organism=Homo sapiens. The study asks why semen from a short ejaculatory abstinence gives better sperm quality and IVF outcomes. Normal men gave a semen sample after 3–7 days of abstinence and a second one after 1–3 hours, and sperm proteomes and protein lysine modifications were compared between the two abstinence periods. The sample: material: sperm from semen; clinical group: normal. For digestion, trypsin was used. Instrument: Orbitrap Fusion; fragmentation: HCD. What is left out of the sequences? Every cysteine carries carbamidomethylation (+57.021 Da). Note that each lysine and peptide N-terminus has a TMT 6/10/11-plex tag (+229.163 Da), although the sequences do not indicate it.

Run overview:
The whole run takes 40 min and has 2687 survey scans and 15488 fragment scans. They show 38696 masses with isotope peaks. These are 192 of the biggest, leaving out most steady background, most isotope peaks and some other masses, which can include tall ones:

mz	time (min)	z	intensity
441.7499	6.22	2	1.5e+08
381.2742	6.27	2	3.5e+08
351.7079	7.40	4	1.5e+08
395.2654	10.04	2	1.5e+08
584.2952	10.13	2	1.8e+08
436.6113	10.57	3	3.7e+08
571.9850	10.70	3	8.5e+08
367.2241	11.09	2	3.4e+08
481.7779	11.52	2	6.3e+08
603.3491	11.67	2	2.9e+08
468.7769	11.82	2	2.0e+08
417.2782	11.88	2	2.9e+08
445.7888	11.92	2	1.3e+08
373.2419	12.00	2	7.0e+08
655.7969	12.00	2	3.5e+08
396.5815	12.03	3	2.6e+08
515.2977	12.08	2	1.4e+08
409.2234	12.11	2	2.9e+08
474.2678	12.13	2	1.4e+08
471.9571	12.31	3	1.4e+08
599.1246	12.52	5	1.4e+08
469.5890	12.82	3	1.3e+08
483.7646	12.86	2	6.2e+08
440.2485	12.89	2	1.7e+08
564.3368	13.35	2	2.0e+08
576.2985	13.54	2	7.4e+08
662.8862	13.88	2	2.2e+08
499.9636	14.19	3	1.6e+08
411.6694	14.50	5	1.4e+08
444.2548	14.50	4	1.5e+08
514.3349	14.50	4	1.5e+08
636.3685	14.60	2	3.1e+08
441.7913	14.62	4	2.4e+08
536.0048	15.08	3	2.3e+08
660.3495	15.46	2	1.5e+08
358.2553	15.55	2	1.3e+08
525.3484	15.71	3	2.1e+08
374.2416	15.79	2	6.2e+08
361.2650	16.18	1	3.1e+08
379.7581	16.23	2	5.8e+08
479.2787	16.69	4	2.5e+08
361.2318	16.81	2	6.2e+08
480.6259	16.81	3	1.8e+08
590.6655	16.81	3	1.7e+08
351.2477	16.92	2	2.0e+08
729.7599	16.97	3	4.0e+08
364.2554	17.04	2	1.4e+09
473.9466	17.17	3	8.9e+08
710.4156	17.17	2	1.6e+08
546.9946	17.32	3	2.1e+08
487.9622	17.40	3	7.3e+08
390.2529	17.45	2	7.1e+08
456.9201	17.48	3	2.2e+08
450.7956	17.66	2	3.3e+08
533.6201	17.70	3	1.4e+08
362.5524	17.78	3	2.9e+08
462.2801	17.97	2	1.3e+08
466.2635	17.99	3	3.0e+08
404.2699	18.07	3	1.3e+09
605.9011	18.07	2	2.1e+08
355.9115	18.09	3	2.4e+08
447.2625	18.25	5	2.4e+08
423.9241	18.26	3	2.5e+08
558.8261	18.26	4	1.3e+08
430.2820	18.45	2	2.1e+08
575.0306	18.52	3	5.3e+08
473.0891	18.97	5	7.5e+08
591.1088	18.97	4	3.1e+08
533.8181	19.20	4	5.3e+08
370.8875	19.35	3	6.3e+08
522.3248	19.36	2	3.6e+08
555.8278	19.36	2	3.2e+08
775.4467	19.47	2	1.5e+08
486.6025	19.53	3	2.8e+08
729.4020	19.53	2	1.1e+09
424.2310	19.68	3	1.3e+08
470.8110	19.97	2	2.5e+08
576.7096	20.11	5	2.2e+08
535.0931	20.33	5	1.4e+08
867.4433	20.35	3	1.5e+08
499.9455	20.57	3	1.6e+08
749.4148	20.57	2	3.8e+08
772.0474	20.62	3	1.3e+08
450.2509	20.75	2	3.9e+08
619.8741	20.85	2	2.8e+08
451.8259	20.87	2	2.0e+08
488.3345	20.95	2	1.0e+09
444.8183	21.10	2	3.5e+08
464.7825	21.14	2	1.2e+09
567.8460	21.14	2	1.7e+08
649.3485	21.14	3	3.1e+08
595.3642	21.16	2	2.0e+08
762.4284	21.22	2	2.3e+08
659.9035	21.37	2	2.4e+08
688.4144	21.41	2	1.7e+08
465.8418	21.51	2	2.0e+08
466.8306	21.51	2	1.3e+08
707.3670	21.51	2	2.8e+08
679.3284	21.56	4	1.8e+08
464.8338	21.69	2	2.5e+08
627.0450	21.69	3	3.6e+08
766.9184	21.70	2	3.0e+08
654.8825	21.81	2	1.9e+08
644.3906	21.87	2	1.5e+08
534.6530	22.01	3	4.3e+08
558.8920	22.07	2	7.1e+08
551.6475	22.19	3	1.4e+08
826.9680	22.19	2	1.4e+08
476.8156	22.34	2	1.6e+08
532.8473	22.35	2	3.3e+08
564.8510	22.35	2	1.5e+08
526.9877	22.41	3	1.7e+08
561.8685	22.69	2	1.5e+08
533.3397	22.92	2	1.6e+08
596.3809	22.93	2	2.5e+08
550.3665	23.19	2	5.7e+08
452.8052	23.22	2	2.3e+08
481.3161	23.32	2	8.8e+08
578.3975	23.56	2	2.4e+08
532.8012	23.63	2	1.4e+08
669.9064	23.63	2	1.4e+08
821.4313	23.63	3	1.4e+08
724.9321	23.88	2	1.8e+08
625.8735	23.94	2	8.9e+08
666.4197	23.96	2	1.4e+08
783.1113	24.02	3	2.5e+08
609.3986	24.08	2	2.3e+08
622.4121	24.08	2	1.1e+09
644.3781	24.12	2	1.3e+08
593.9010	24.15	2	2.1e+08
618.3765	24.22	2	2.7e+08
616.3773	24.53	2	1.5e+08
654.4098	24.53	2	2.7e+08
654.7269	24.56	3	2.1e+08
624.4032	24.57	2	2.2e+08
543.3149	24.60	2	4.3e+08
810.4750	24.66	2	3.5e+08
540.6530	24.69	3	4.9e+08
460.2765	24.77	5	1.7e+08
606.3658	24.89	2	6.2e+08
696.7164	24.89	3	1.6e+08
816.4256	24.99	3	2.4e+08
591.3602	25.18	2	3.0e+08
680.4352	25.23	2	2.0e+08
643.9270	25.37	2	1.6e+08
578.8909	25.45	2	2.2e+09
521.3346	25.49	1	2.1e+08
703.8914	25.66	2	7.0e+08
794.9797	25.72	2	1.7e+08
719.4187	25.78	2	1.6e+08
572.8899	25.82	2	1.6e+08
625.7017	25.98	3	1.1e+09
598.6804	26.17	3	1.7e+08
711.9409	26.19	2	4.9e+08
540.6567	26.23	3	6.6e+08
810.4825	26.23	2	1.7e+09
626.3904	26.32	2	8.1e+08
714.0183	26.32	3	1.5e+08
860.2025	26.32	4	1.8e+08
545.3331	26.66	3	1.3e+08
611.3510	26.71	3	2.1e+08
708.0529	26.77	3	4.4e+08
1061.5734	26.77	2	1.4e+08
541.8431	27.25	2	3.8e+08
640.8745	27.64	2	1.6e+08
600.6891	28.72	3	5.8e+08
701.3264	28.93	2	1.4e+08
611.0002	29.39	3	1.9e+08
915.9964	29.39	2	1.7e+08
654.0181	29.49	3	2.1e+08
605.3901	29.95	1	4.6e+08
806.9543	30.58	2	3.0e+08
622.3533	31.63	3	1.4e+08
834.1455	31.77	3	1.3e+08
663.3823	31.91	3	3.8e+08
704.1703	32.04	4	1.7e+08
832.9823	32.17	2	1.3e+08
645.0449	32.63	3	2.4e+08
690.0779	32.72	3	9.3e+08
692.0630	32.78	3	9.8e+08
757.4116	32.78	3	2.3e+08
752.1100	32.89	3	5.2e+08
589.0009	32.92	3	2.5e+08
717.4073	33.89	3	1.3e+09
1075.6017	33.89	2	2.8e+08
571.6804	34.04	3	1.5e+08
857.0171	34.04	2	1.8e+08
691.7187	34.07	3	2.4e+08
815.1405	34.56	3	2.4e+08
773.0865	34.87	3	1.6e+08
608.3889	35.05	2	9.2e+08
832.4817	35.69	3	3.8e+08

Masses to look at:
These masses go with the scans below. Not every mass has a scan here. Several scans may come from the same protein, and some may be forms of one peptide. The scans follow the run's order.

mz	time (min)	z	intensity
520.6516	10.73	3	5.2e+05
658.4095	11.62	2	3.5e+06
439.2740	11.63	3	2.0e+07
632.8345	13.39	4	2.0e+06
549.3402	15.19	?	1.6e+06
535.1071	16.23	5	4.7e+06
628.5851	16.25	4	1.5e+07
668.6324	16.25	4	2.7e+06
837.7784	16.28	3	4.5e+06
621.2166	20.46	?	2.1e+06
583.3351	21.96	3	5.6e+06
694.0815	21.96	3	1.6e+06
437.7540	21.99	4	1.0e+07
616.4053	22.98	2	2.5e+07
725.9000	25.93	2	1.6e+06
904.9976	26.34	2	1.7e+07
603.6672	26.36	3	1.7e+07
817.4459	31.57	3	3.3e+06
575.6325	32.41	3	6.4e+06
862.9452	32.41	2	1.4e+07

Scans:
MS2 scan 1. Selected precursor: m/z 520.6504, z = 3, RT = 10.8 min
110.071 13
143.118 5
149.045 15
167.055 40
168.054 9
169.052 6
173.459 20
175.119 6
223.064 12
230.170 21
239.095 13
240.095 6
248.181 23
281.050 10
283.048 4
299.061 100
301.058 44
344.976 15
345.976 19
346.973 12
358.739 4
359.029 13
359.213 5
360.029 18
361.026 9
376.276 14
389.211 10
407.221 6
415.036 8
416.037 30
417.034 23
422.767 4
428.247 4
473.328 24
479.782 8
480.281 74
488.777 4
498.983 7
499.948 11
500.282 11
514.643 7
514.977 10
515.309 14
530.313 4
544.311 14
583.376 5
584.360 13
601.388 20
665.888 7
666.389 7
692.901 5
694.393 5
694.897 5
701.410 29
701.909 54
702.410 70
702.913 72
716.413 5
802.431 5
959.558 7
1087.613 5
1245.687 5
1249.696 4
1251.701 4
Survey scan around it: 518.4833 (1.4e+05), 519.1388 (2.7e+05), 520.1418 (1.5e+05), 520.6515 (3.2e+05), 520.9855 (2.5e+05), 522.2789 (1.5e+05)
Peak annotations: 230.17 whole tag, 358.74 b2++, 359.21 b1, 376.28 y1, 422.77 b3++, 473.33 y2, 480.28 b4++, 514.64 precursor-H2O+++, 514.98 precursor-NH3+++, 515.31 precursor-NH3+++ 13C, 544.31 b5++, 583.38 y3-H2O, 584.36 y3-NH3, 601.39 y3, 716.41 y4, 959.56 b4, 1087.61 b5
Potential peptides:
- EKQDQPK - secure

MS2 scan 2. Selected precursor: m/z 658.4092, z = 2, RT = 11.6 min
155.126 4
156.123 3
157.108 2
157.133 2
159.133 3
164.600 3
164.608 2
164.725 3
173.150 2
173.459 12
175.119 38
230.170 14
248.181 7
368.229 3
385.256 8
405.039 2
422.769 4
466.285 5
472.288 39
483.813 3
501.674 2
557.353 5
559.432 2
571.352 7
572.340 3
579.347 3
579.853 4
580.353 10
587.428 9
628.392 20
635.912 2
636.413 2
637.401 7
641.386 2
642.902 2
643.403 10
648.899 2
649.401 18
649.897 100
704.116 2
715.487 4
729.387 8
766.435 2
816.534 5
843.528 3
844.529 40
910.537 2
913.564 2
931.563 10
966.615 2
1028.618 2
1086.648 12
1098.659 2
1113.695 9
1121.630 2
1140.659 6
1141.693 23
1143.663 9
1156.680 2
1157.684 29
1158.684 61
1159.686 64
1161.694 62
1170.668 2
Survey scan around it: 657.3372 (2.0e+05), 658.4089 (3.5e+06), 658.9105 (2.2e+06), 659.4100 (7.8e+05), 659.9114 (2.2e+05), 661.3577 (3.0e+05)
Peak annotations: 157.11 y1-H2O, 175.12 y1, 230.17 whole tag, 368.23 y3-NH3, 385.26 y3, 466.29 b4++, 472.29 y4, 559.43 a1, 571.35 b6++, 587.43 b1, 649.40 precursor-H2O++, 649.90 precursor-NH3++, 715.49 b2, 729.39 y6, 816.53 a3, 844.53 b3, 931.56 b4, 1028.62 b5, 1141.69 b6
Potential peptides:
- KQESPIR - secure

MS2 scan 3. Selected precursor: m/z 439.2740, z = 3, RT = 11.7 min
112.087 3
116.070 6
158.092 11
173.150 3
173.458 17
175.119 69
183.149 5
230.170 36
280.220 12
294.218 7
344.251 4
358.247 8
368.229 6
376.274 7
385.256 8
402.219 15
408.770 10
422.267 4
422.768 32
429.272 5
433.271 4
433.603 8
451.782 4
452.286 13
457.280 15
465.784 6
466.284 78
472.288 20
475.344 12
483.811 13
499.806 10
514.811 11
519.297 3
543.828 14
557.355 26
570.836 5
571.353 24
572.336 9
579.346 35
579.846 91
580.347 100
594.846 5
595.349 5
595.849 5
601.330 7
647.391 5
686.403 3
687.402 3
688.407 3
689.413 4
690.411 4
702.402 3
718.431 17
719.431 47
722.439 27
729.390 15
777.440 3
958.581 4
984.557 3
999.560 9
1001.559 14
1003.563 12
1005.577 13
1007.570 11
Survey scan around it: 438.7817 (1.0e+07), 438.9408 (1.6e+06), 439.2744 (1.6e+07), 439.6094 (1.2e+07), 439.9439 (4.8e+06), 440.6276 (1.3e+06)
Same neutral mass as scan 2, in a different charge state and at about the same time. The peaks in common include scan 2's b4++, b6++, y1, y3, y4 and y6.
Peak annotations: 112.09 imm(R-NH3), 158.09 y1-NH3, 175.12 y1, 230.17 whole tag, 294.22 b1++, 358.25 b2++, 368.23 y3-NH3, 385.26 y3, 422.77 b3++, 433.27 precursor-H2O+++, 433.60 precursor-NH3+++, 457.28 b4-H2O++, 466.28 b4++, 472.29 y4, 514.81 b5++, 571.35 b6++, 601.33 y5, 729.39 y6
Potential peptides:
- KQESPIR - secure

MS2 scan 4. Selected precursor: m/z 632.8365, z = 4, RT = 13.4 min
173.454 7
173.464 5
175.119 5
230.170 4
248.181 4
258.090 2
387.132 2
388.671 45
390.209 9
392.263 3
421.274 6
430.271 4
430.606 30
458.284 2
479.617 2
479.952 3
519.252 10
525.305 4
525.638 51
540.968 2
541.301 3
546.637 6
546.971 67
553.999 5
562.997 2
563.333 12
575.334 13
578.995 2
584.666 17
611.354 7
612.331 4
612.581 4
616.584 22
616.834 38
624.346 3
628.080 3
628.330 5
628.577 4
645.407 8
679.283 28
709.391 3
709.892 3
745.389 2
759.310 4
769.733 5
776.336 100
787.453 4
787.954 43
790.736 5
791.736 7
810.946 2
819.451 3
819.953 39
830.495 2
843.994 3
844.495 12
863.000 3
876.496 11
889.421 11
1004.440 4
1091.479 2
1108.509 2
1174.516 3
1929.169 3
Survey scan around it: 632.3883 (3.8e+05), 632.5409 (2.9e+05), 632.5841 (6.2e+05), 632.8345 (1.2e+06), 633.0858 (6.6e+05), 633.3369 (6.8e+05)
Peak annotations: 175.12 y1, 230.17 whole tag, 258.09 internal PC, 387.13 internal PCE, 388.67 y6++, 390.21 y3, 392.26 b4+++, 430.61 b5+++, 479.62 b6+++, 479.95 b6+++ 13C, 519.25 y4, 546.97 b8+++, 584.67 b9+++, 616.58 precursor-CH4SO++++, 616.83 precursor-CH4SO++++ 13C, 628.08 precursor-H2O++++, 628.33 precursor-NH3++++, 628.58 precursor-NH3++++ 13C, 645.41 b5++, 679.28 y5, 759.31 y6-NH3, 776.34 y6, 810.95 b8-H2O++, 819.95 b8++, 876.50 b9++, 889.42 y7, 1004.44 y8, 1091.48 y9, 1174.52 y10-CH4SO
Potential peptides:
- KKTEDM[Oxidation]SDLPCESQR picked at isotope +1 - secure

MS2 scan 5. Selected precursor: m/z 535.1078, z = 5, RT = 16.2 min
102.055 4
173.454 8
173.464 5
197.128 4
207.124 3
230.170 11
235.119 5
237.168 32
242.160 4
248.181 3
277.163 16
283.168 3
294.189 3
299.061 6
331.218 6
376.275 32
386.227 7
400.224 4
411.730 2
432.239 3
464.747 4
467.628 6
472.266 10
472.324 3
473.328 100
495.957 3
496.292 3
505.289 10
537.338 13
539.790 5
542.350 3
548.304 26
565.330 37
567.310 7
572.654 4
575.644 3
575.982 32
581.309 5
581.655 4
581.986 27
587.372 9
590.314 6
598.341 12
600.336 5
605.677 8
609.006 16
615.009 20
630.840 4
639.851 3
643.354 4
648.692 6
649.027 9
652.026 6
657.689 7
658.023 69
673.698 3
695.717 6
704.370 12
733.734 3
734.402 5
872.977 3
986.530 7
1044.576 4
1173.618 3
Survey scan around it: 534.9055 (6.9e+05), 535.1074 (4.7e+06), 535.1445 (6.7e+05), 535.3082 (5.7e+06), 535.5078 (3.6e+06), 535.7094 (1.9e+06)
Peak annotations: 102.06 imm(E), 207.12 internal PH-CO, 230.17 whole tag, 235.12 internal PH, 237.17 y2++, 283.17 b3++, 294.19 y3++, 331.22 b1, 376.28 y1, 400.22 b5++, 464.75 b6++, 472.27 b8+++, 473.33 y2, 505.29 b9+++, 537.34 a3, 548.30 b10+++, 565.33 b3, 581.99 b11+++, 587.37 y3, 615.01 b12+++, 658.02 b13+++, 695.72 b14+++, 733.73 b15+++, 986.53 b13++
Potential peptides:
- TPHPHEEKVETVEINPK - secure

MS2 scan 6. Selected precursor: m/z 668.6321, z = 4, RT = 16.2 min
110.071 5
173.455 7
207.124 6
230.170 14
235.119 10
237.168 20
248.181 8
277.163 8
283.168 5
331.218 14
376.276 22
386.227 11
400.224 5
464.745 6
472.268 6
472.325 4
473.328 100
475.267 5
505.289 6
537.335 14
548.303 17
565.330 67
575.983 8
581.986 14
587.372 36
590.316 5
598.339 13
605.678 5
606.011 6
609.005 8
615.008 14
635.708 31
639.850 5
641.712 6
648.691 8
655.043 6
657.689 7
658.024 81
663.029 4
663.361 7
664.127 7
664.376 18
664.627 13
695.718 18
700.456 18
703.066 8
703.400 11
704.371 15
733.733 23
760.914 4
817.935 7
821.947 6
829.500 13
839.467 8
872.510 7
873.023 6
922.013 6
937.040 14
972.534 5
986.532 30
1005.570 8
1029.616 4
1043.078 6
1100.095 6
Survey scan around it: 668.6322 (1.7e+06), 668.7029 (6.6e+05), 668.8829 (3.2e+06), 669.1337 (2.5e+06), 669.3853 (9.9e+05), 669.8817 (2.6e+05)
The same neutral mass as scan 5, at another charge and at about the same time. Shared peaks include scan 5's b13++, b13+++, b14+++, b15+++, y1, y2, y2++ and y3.
Peak annotations: 110.07 imm(H), 207.12 internal PH-CO, 230.17 whole tag, 235.12 internal PH, 237.17 y2++, 283.17 b3++, 331.22 b1, 376.28 y1, 400.22 b5++, 464.75 b6++, 472.27 b8+++, 473.33 y2, 505.29 b9+++, 537.34 a3, 548.30 b10+++, 565.33 b3, 581.99 b11+++, 587.37 y3, 615.01 b12+++, 658.02 b13+++, 664.13 precursor-H2O++++, 664.38 precursor-NH3++++, 664.63 precursor-NH3++++ 13C, 695.72 b14+++, 700.46 y4, 703.07 y14+++, 703.40 y14+++ 13C, 733.73 b15+++, 821.95 b10++, 829.50 y5, 872.51 y11++, 922.01 b12++, 937.04 y12++, 986.53 b13++, 1005.57 y13++, 1029.62 y7, 1043.08 b14++, 1100.10 b15++
Potential peptides:
- TPHPHEEKVETVEINPK - secure

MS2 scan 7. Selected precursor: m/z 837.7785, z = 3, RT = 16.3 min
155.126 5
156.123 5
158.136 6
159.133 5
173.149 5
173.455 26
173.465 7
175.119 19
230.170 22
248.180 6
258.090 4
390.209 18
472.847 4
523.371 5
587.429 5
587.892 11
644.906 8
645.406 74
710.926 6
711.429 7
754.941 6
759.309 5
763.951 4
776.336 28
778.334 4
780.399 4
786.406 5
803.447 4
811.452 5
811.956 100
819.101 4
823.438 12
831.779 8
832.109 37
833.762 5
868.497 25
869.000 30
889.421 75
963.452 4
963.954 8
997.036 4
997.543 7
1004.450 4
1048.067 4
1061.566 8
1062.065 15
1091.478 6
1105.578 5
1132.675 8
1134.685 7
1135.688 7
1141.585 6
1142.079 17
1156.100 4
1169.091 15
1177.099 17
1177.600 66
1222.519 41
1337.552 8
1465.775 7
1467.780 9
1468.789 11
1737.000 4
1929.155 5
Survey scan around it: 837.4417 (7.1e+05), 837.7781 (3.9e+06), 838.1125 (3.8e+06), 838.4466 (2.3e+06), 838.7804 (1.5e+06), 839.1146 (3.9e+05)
Peak annotations: 175.12 y1, 230.17 whole tag, 258.09 internal PC, 390.21 y3, 472.85 b2++, 523.37 b3++, 587.43 b1, 587.89 b4++, 645.41 b5++, 710.93 b6++, 711.43 b6++ 13C, 759.31 y6-NH3, 776.34 y6, 803.45 b8-NH3++, 811.96 b8++, 831.78 precursor-H2O+++, 832.11 precursor-NH3+++, 868.50 b9++, 869.00 b9++ 13C, 889.42 y7, 997.04 b11++, 997.54 b11++ 13C, 1004.45 y8, 1061.57 b12++, 1062.07 b12++ 13C, 1091.48 y9, 1222.52 y10, 1337.55 y11
Potential peptides:
- KKTEDMSDLPCESQR - secure

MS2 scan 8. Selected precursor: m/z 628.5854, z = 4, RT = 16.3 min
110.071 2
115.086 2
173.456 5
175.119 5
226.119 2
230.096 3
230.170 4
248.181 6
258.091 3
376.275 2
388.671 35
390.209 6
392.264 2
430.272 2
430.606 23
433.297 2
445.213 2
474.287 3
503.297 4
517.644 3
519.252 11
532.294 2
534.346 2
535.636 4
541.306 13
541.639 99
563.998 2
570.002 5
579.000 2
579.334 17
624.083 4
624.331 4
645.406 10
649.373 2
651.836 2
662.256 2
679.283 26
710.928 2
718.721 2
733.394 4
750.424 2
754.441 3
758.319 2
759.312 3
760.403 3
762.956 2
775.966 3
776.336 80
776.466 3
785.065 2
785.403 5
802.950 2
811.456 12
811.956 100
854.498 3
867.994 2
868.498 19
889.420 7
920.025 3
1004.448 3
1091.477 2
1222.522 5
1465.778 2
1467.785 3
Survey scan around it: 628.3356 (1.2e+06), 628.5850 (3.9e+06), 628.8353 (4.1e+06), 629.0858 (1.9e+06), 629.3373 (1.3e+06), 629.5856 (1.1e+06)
The same neutral mass as scan 7, in a different charge state and at about the same time. Recurring here: that scan's b9++, y1, y3, y6, y7, y8, y9 and y10.
Peak annotations: 175.12 y1, 230.10 internal PC-CO, 230.17 whole tag, 258.09 internal PC, 388.67 y6++, 390.21 y3, 392.26 b4+++, 430.61 b5+++, 445.21 y7++, 474.29 b6+++, 503.30 b7+++, 519.25 y4, 541.64 b8+++, 579.33 b9+++, 624.08 precursor-H2O++++, 624.33 precursor-NH3++++, 645.41 b5++, 662.26 y5-NH3, 679.28 y5, 710.93 b6++, 754.44 b7++, 758.32 y6-H2O, 759.31 y6-NH3, 776.34 y6, 802.95 b8-H2O++, 811.96 b8++, 868.50 b9++, 889.42 y7, 1004.45 y8, 1091.48 y9, 1222.52 y10
Potential peptides:
- KKTEDMSDLPCESQR - secure

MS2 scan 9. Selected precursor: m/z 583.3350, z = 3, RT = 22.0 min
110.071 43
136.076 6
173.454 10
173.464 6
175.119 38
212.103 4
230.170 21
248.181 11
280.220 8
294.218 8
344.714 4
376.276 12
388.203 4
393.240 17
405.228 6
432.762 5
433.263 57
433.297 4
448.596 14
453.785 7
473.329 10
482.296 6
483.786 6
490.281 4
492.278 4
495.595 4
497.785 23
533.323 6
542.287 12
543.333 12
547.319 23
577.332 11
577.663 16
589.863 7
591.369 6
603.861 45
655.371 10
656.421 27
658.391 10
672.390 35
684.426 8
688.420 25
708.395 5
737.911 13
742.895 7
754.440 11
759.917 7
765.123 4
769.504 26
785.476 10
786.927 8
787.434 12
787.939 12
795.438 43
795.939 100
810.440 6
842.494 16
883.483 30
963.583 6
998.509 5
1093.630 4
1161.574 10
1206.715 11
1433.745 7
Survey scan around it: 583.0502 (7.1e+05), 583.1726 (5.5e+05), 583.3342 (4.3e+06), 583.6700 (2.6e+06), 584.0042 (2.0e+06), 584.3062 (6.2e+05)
Peak annotations: 110.07 imm(H), 136.08 imm(Y), 175.12 y1, 230.17 whole tag, 294.22 b1++, 388.20 y3-NH3, 405.23 y3, 433.26 b3++, 497.79 b4++, 542.29 y4, 547.32 b5++, 577.33 precursor-H2O+++, 577.66 precursor-NH3+++, 603.86 b6++, 655.37 y5, 672.39 b7++, 737.91 b8++, 754.44 y6, 883.48 y7, 998.51 y8, 1093.63 b5, 1161.57 y9, 1206.72 b6
Potential peptides:
- KYDEVLHMVR - secure

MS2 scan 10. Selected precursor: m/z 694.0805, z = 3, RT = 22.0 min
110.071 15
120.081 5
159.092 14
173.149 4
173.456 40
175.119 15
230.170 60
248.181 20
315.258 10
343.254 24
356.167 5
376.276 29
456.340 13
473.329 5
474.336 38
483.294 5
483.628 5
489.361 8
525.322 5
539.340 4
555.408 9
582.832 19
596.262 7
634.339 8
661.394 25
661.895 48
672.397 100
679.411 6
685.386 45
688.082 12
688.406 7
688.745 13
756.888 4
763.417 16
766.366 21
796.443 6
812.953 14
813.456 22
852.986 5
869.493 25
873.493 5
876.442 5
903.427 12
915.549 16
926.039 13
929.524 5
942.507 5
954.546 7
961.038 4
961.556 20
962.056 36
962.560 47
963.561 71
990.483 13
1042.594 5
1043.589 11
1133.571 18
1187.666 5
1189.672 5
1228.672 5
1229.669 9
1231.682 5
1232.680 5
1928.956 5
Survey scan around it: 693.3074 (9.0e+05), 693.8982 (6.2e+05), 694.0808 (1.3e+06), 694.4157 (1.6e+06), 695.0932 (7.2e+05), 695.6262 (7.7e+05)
Peak annotations: 230.17 whole tag, 315.26 a1, 343.25 b1, 376.28 y1, 456.34 b2, 474.34 y4++, 489.36 y2, 555.41 b3, 688.08 precursor-H2O+++, 688.41 precursor-NH3+++, 688.75 precursor-NH3+++ 13C, 763.42 y9++, 796.44 b10++, 812.95 y10++, 813.46 y10++ 13C, 852.99 b11++, 869.49 y11++, 1133.57 b8
Potential peptides:
- LIVSCSEDKTIK - secure
Further peaks fit a co-eluting peptide: EFQQNNWHAVGCGFR [z=3] - 175.12 y1, 596.26 y5, 634.34 b3, 766.37 y7, 876.44 b5, 903.43 y8, 990.48 b6

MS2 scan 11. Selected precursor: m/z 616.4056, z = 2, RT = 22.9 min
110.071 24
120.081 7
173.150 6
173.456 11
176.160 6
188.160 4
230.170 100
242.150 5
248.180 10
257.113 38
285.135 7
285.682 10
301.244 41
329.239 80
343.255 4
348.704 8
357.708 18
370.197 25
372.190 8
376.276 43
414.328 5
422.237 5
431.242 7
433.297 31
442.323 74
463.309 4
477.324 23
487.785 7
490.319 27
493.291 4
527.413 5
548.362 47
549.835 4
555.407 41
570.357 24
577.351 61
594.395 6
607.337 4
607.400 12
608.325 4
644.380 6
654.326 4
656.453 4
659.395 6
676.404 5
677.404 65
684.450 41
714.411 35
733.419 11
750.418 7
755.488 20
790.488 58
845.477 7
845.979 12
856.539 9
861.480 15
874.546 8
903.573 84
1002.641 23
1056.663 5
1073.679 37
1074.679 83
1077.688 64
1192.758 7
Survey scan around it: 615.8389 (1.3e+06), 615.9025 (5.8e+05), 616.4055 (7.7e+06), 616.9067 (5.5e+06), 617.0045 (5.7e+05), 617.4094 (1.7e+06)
Peak annotations: 230.17 whole tag, 301.24 a1, 329.24 b1, 376.28 y1, 414.33 a2, 442.32 b2, 477.32 y2, 527.41 a3, 548.36 y3, 555.41 b3, 607.40 precursor-H2O++, 656.45 a4, 659.40 y4-H2O, 677.40 y4, 684.45 b4, 755.49 b5, 790.49 y5, 856.54 b6, 903.57 y6
Potential peptides:
- VLIEATK - secure

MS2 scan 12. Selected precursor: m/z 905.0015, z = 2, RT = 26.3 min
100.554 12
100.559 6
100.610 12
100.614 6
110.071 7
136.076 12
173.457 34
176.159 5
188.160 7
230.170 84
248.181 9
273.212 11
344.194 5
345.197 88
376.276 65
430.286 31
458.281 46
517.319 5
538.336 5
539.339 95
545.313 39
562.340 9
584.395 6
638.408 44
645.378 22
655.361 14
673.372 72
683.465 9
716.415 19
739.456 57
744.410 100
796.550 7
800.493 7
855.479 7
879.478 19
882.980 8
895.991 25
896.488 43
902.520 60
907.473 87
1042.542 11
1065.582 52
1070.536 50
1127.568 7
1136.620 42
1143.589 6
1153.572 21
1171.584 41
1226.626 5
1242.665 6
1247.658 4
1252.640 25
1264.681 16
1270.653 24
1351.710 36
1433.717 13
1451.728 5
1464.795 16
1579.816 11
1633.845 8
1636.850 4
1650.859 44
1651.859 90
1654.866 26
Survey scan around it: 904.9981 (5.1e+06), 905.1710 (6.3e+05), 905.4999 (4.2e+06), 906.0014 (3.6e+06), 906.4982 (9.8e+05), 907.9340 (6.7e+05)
Peak annotations: 136.08 imm(Y), 230.17 whole tag, 345.20 b1, 376.28 y1, 430.29 a2, 458.28 b2, 517.32 a3, 539.34 y2, 545.31 b3, 638.41 y3, 645.38 a4, 655.36 b4-H2O, 673.37 b4, 716.42 a5, 739.46 y4, 744.41 b5, 879.48 a6, 895.99 precursor-H2O++, 896.49 precursor-NH3++, 902.52 y5, 907.47 b6, 1042.54 a7, 1065.58 y6, 1070.54 b7, 1136.62 y7, 1143.59 a8, 1153.57 b8-H2O, 1171.58 b8, 1242.67 a9, 1247.66 y8-NH3, 1252.64 b9-H2O, 1264.68 y8, 1270.65 b9, 1351.71 y9, 1433.72 b10, 1464.80 y10
Potential peptides:
- DISQAYYTVYK - probable

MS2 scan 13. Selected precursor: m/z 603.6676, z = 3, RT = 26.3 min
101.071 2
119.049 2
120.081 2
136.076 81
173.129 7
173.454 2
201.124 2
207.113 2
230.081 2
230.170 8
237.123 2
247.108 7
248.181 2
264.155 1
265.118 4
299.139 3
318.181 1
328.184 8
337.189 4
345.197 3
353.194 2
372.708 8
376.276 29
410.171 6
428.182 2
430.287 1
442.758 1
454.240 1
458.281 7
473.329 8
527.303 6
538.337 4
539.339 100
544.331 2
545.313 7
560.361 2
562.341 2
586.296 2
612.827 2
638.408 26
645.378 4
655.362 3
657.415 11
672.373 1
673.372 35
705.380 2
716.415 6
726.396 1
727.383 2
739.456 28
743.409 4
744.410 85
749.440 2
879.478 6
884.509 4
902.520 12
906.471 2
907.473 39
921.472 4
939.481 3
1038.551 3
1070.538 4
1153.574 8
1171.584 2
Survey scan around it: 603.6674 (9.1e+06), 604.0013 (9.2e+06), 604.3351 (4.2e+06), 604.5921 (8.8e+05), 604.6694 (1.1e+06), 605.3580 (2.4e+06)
The same neutral mass as scan 12, at another charge and at about the same time. The peaks in common include that scan's b6, b7, b8, y1, y2, y3, y4 and y5.
Peak annotations: 101.07 imm(Q), 136.08 imm(Y), 173.13 internal IS-CO, 201.12 internal IS, 230.17 whole tag, 237.12 internal YT-CO, 247.11 internal YT-H2O, 265.12 internal YT, 345.20 b1, 376.28 y1, 410.17 internal YYT-H2O, 428.18 internal YYT, 430.29 a2, 442.76 y5-H2O++, 458.28 b2, 527.30 b3-H2O, 539.34 y2, 545.31 b3, 638.41 y3, 645.38 a4, 655.36 b4-H2O, 673.37 b4, 716.42 a5, 726.40 b5-H2O, 727.38 b5-NH3, 739.46 y4, 744.41 b5, 879.48 a6, 884.51 y5-H2O, 902.52 y5, 907.47 b6, 1070.54 b7, 1153.57 b8-H2O, 1171.58 b8
Potential peptides:
- DISQAYYTVYK - secure

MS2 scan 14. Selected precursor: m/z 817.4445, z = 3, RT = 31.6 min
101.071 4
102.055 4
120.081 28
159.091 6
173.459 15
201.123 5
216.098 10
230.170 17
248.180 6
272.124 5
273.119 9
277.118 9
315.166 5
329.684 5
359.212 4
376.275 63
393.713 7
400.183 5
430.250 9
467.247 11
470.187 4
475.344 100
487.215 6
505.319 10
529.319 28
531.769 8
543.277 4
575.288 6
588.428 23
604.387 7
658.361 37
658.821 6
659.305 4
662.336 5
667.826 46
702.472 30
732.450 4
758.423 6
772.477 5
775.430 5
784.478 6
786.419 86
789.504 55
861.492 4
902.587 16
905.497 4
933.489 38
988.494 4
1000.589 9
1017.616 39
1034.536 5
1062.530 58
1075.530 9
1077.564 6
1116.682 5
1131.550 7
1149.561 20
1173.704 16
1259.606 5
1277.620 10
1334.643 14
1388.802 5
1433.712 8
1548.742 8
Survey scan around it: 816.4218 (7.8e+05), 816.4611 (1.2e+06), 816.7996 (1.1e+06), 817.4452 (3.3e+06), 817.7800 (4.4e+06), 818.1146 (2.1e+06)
Peak annotations: 101.07 imm(Q), 102.06 imm(E), 120.08 imm(F), 201.12 internal LS, 216.10 internal SQ, 230.17 whole tag, 272.12 internal GVD, 273.12 internal SQG, 277.12 internal FE, 315.17 internal LSN, 359.21 b1, 376.28 y1, 400.18 internal QGVD, 430.25 b2, 475.34 y2, 529.32 b3, 588.43 y3, 658.36 b4, 702.47 y4, 758.42 a5, 772.48 y5-NH3, 786.42 b5, 789.50 y5, 902.59 y6, 905.50 a6, 933.49 b6, 1000.59 y7-NH3, 1017.62 y7, 1034.54 a7, 1062.53 b7, 1116.68 y8, 1131.55 b8-H2O, 1149.56 b8, 1173.70 y9, 1259.61 b9-H2O, 1277.62 b9, 1334.64 b10, 1388.80 y11, 1433.71 b11, 1548.74 b12
Potential peptides:
- EAVEQFESQGVDLSNIVK - secure

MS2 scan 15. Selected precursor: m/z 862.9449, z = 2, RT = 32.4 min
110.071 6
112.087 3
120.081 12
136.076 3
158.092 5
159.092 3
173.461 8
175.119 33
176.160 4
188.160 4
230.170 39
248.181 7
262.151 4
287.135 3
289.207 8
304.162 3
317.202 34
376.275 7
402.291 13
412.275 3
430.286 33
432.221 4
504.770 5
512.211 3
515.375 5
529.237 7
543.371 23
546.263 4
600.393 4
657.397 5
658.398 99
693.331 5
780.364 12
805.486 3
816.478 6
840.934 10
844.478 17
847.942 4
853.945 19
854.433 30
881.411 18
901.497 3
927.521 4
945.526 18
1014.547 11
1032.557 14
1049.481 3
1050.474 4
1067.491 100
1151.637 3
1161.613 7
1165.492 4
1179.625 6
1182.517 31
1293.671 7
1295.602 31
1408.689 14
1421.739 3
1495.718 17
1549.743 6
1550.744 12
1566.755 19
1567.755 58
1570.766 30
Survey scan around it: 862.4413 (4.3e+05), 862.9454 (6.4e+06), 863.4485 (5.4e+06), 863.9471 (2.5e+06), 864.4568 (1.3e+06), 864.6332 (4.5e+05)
Peak annotations: 112.09 imm(R-NH3), 120.08 imm(F), 158.09 y1-NH3, 159.09 imm(W), 175.12 y1, 230.17 whole tag, 287.14 y2-NH3, 289.21 a1, 304.16 y2, 317.20 b1, 402.29 a2, 412.28 b2-H2O, 430.29 b2, 432.22 y3, 515.38 a3, 529.24 y4-NH3, 543.37 b3, 546.26 y4, 658.40 b4, 693.33 y5, 780.36 y6, 816.48 a5, 844.48 b5, 853.95 precursor-H2O++, 854.43 precursor-NH3++, 881.41 y7, 927.52 b6-H2O, 945.53 b6, 1014.55 b7-H2O, 1032.56 b7, 1049.48 y8-H2O, 1050.47 y8-NH3, 1067.49 y8, 1151.64 a8, 1161.61 b8-H2O, 1165.49 y9-NH3, 1179.63 b8, 1182.52 y9, 1293.67 b9, 1295.60 y10, 1408.69 y11, 1421.74 b10
Potential peptides:
- SILDWTSFNQER - secure

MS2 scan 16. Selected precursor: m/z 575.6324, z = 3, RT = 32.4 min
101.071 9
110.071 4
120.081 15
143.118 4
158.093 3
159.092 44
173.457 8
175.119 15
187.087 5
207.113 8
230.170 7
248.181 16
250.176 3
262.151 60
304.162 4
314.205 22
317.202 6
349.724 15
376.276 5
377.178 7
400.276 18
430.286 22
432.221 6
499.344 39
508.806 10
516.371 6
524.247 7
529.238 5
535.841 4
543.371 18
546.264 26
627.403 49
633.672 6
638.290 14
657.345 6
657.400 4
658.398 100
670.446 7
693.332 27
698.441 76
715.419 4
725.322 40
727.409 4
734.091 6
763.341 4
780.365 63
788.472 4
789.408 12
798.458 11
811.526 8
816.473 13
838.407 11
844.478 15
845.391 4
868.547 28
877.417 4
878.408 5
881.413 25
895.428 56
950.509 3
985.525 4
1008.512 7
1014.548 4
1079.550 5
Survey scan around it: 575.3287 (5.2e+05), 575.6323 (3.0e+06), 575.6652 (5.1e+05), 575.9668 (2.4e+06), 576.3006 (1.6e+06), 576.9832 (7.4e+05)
The same neutral mass as scan 15, at another charge and at about the same time. Recurring here: that scan's b5, y1, y2, y3, y4, y5, y6 and y7.
Peak annotations: 101.07 imm(Q), 120.08 imm(F), 158.09 y1-NH3, 159.09 imm(W), 175.12 y1, 230.17 whole tag, 304.16 y2, 317.20 b1, 430.29 b2, 432.22 y3, 529.24 y4-NH3, 543.37 b3, 546.26 y4, 658.40 b4, 693.33 y5, 763.34 y6-NH3, 780.37 y6, 844.48 b5, 881.41 y7, 1014.55 b7-H2O
Potential peptides:
- SILDWTSFNQER - secure

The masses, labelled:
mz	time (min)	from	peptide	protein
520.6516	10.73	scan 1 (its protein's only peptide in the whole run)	EKQDQPK	LMNTD1 (rests on one peptide)
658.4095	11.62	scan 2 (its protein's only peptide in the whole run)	KQESPIR	TEX54 (rests on one peptide)
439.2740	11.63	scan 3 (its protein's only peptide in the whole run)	KQESPIR	TEX54 (rests on one peptide)
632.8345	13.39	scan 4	KKTEDM[Oxidation]SDLPCESQR picked at isotope +1	POC1B
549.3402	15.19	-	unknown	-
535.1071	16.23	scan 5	TPHPHEEKVETVEINPK	POC1B
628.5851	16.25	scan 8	KKTEDMSDLPCESQR	POC1B
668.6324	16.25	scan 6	TPHPHEEKVETVEINPK	POC1B
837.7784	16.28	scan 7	KKTEDMSDLPCESQR	POC1B
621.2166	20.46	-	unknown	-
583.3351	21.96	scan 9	KYDEVLHMVR	COPA
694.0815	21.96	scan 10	LIVSCSEDKTIK	POC1B
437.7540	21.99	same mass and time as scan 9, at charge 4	KYDEVLHMVR	COPA
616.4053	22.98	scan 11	VLIEATK	ARMC6
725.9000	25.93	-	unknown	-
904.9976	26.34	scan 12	DISQAYYTVYK	ANXA3
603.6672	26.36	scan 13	DISQAYYTVYK	ANXA3
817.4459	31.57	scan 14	EAVEQFESQGVDLSNIVK	ARMC6
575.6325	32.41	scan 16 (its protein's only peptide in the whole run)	SILDWTSFNQER	GLA (rests on one peptide)
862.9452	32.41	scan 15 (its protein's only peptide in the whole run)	SILDWTSFNQER	GLA (rests on one peptide)

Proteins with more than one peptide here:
- Scans 4, 5, 6, 7, 8 and 10: 3 peptides of POC1 centriolar protein homolog B (POC1B, Q8TC44). These scans cover residues 158-169, 332-348 and 408-422 of its 478 residues.
- Scans 11 and 14: 2 peptides of Armadillo repeat-containing protein 6 (ARMC6, Q6NXE6). These scans cover residues 57-74 and 278-284 of its 501 residues.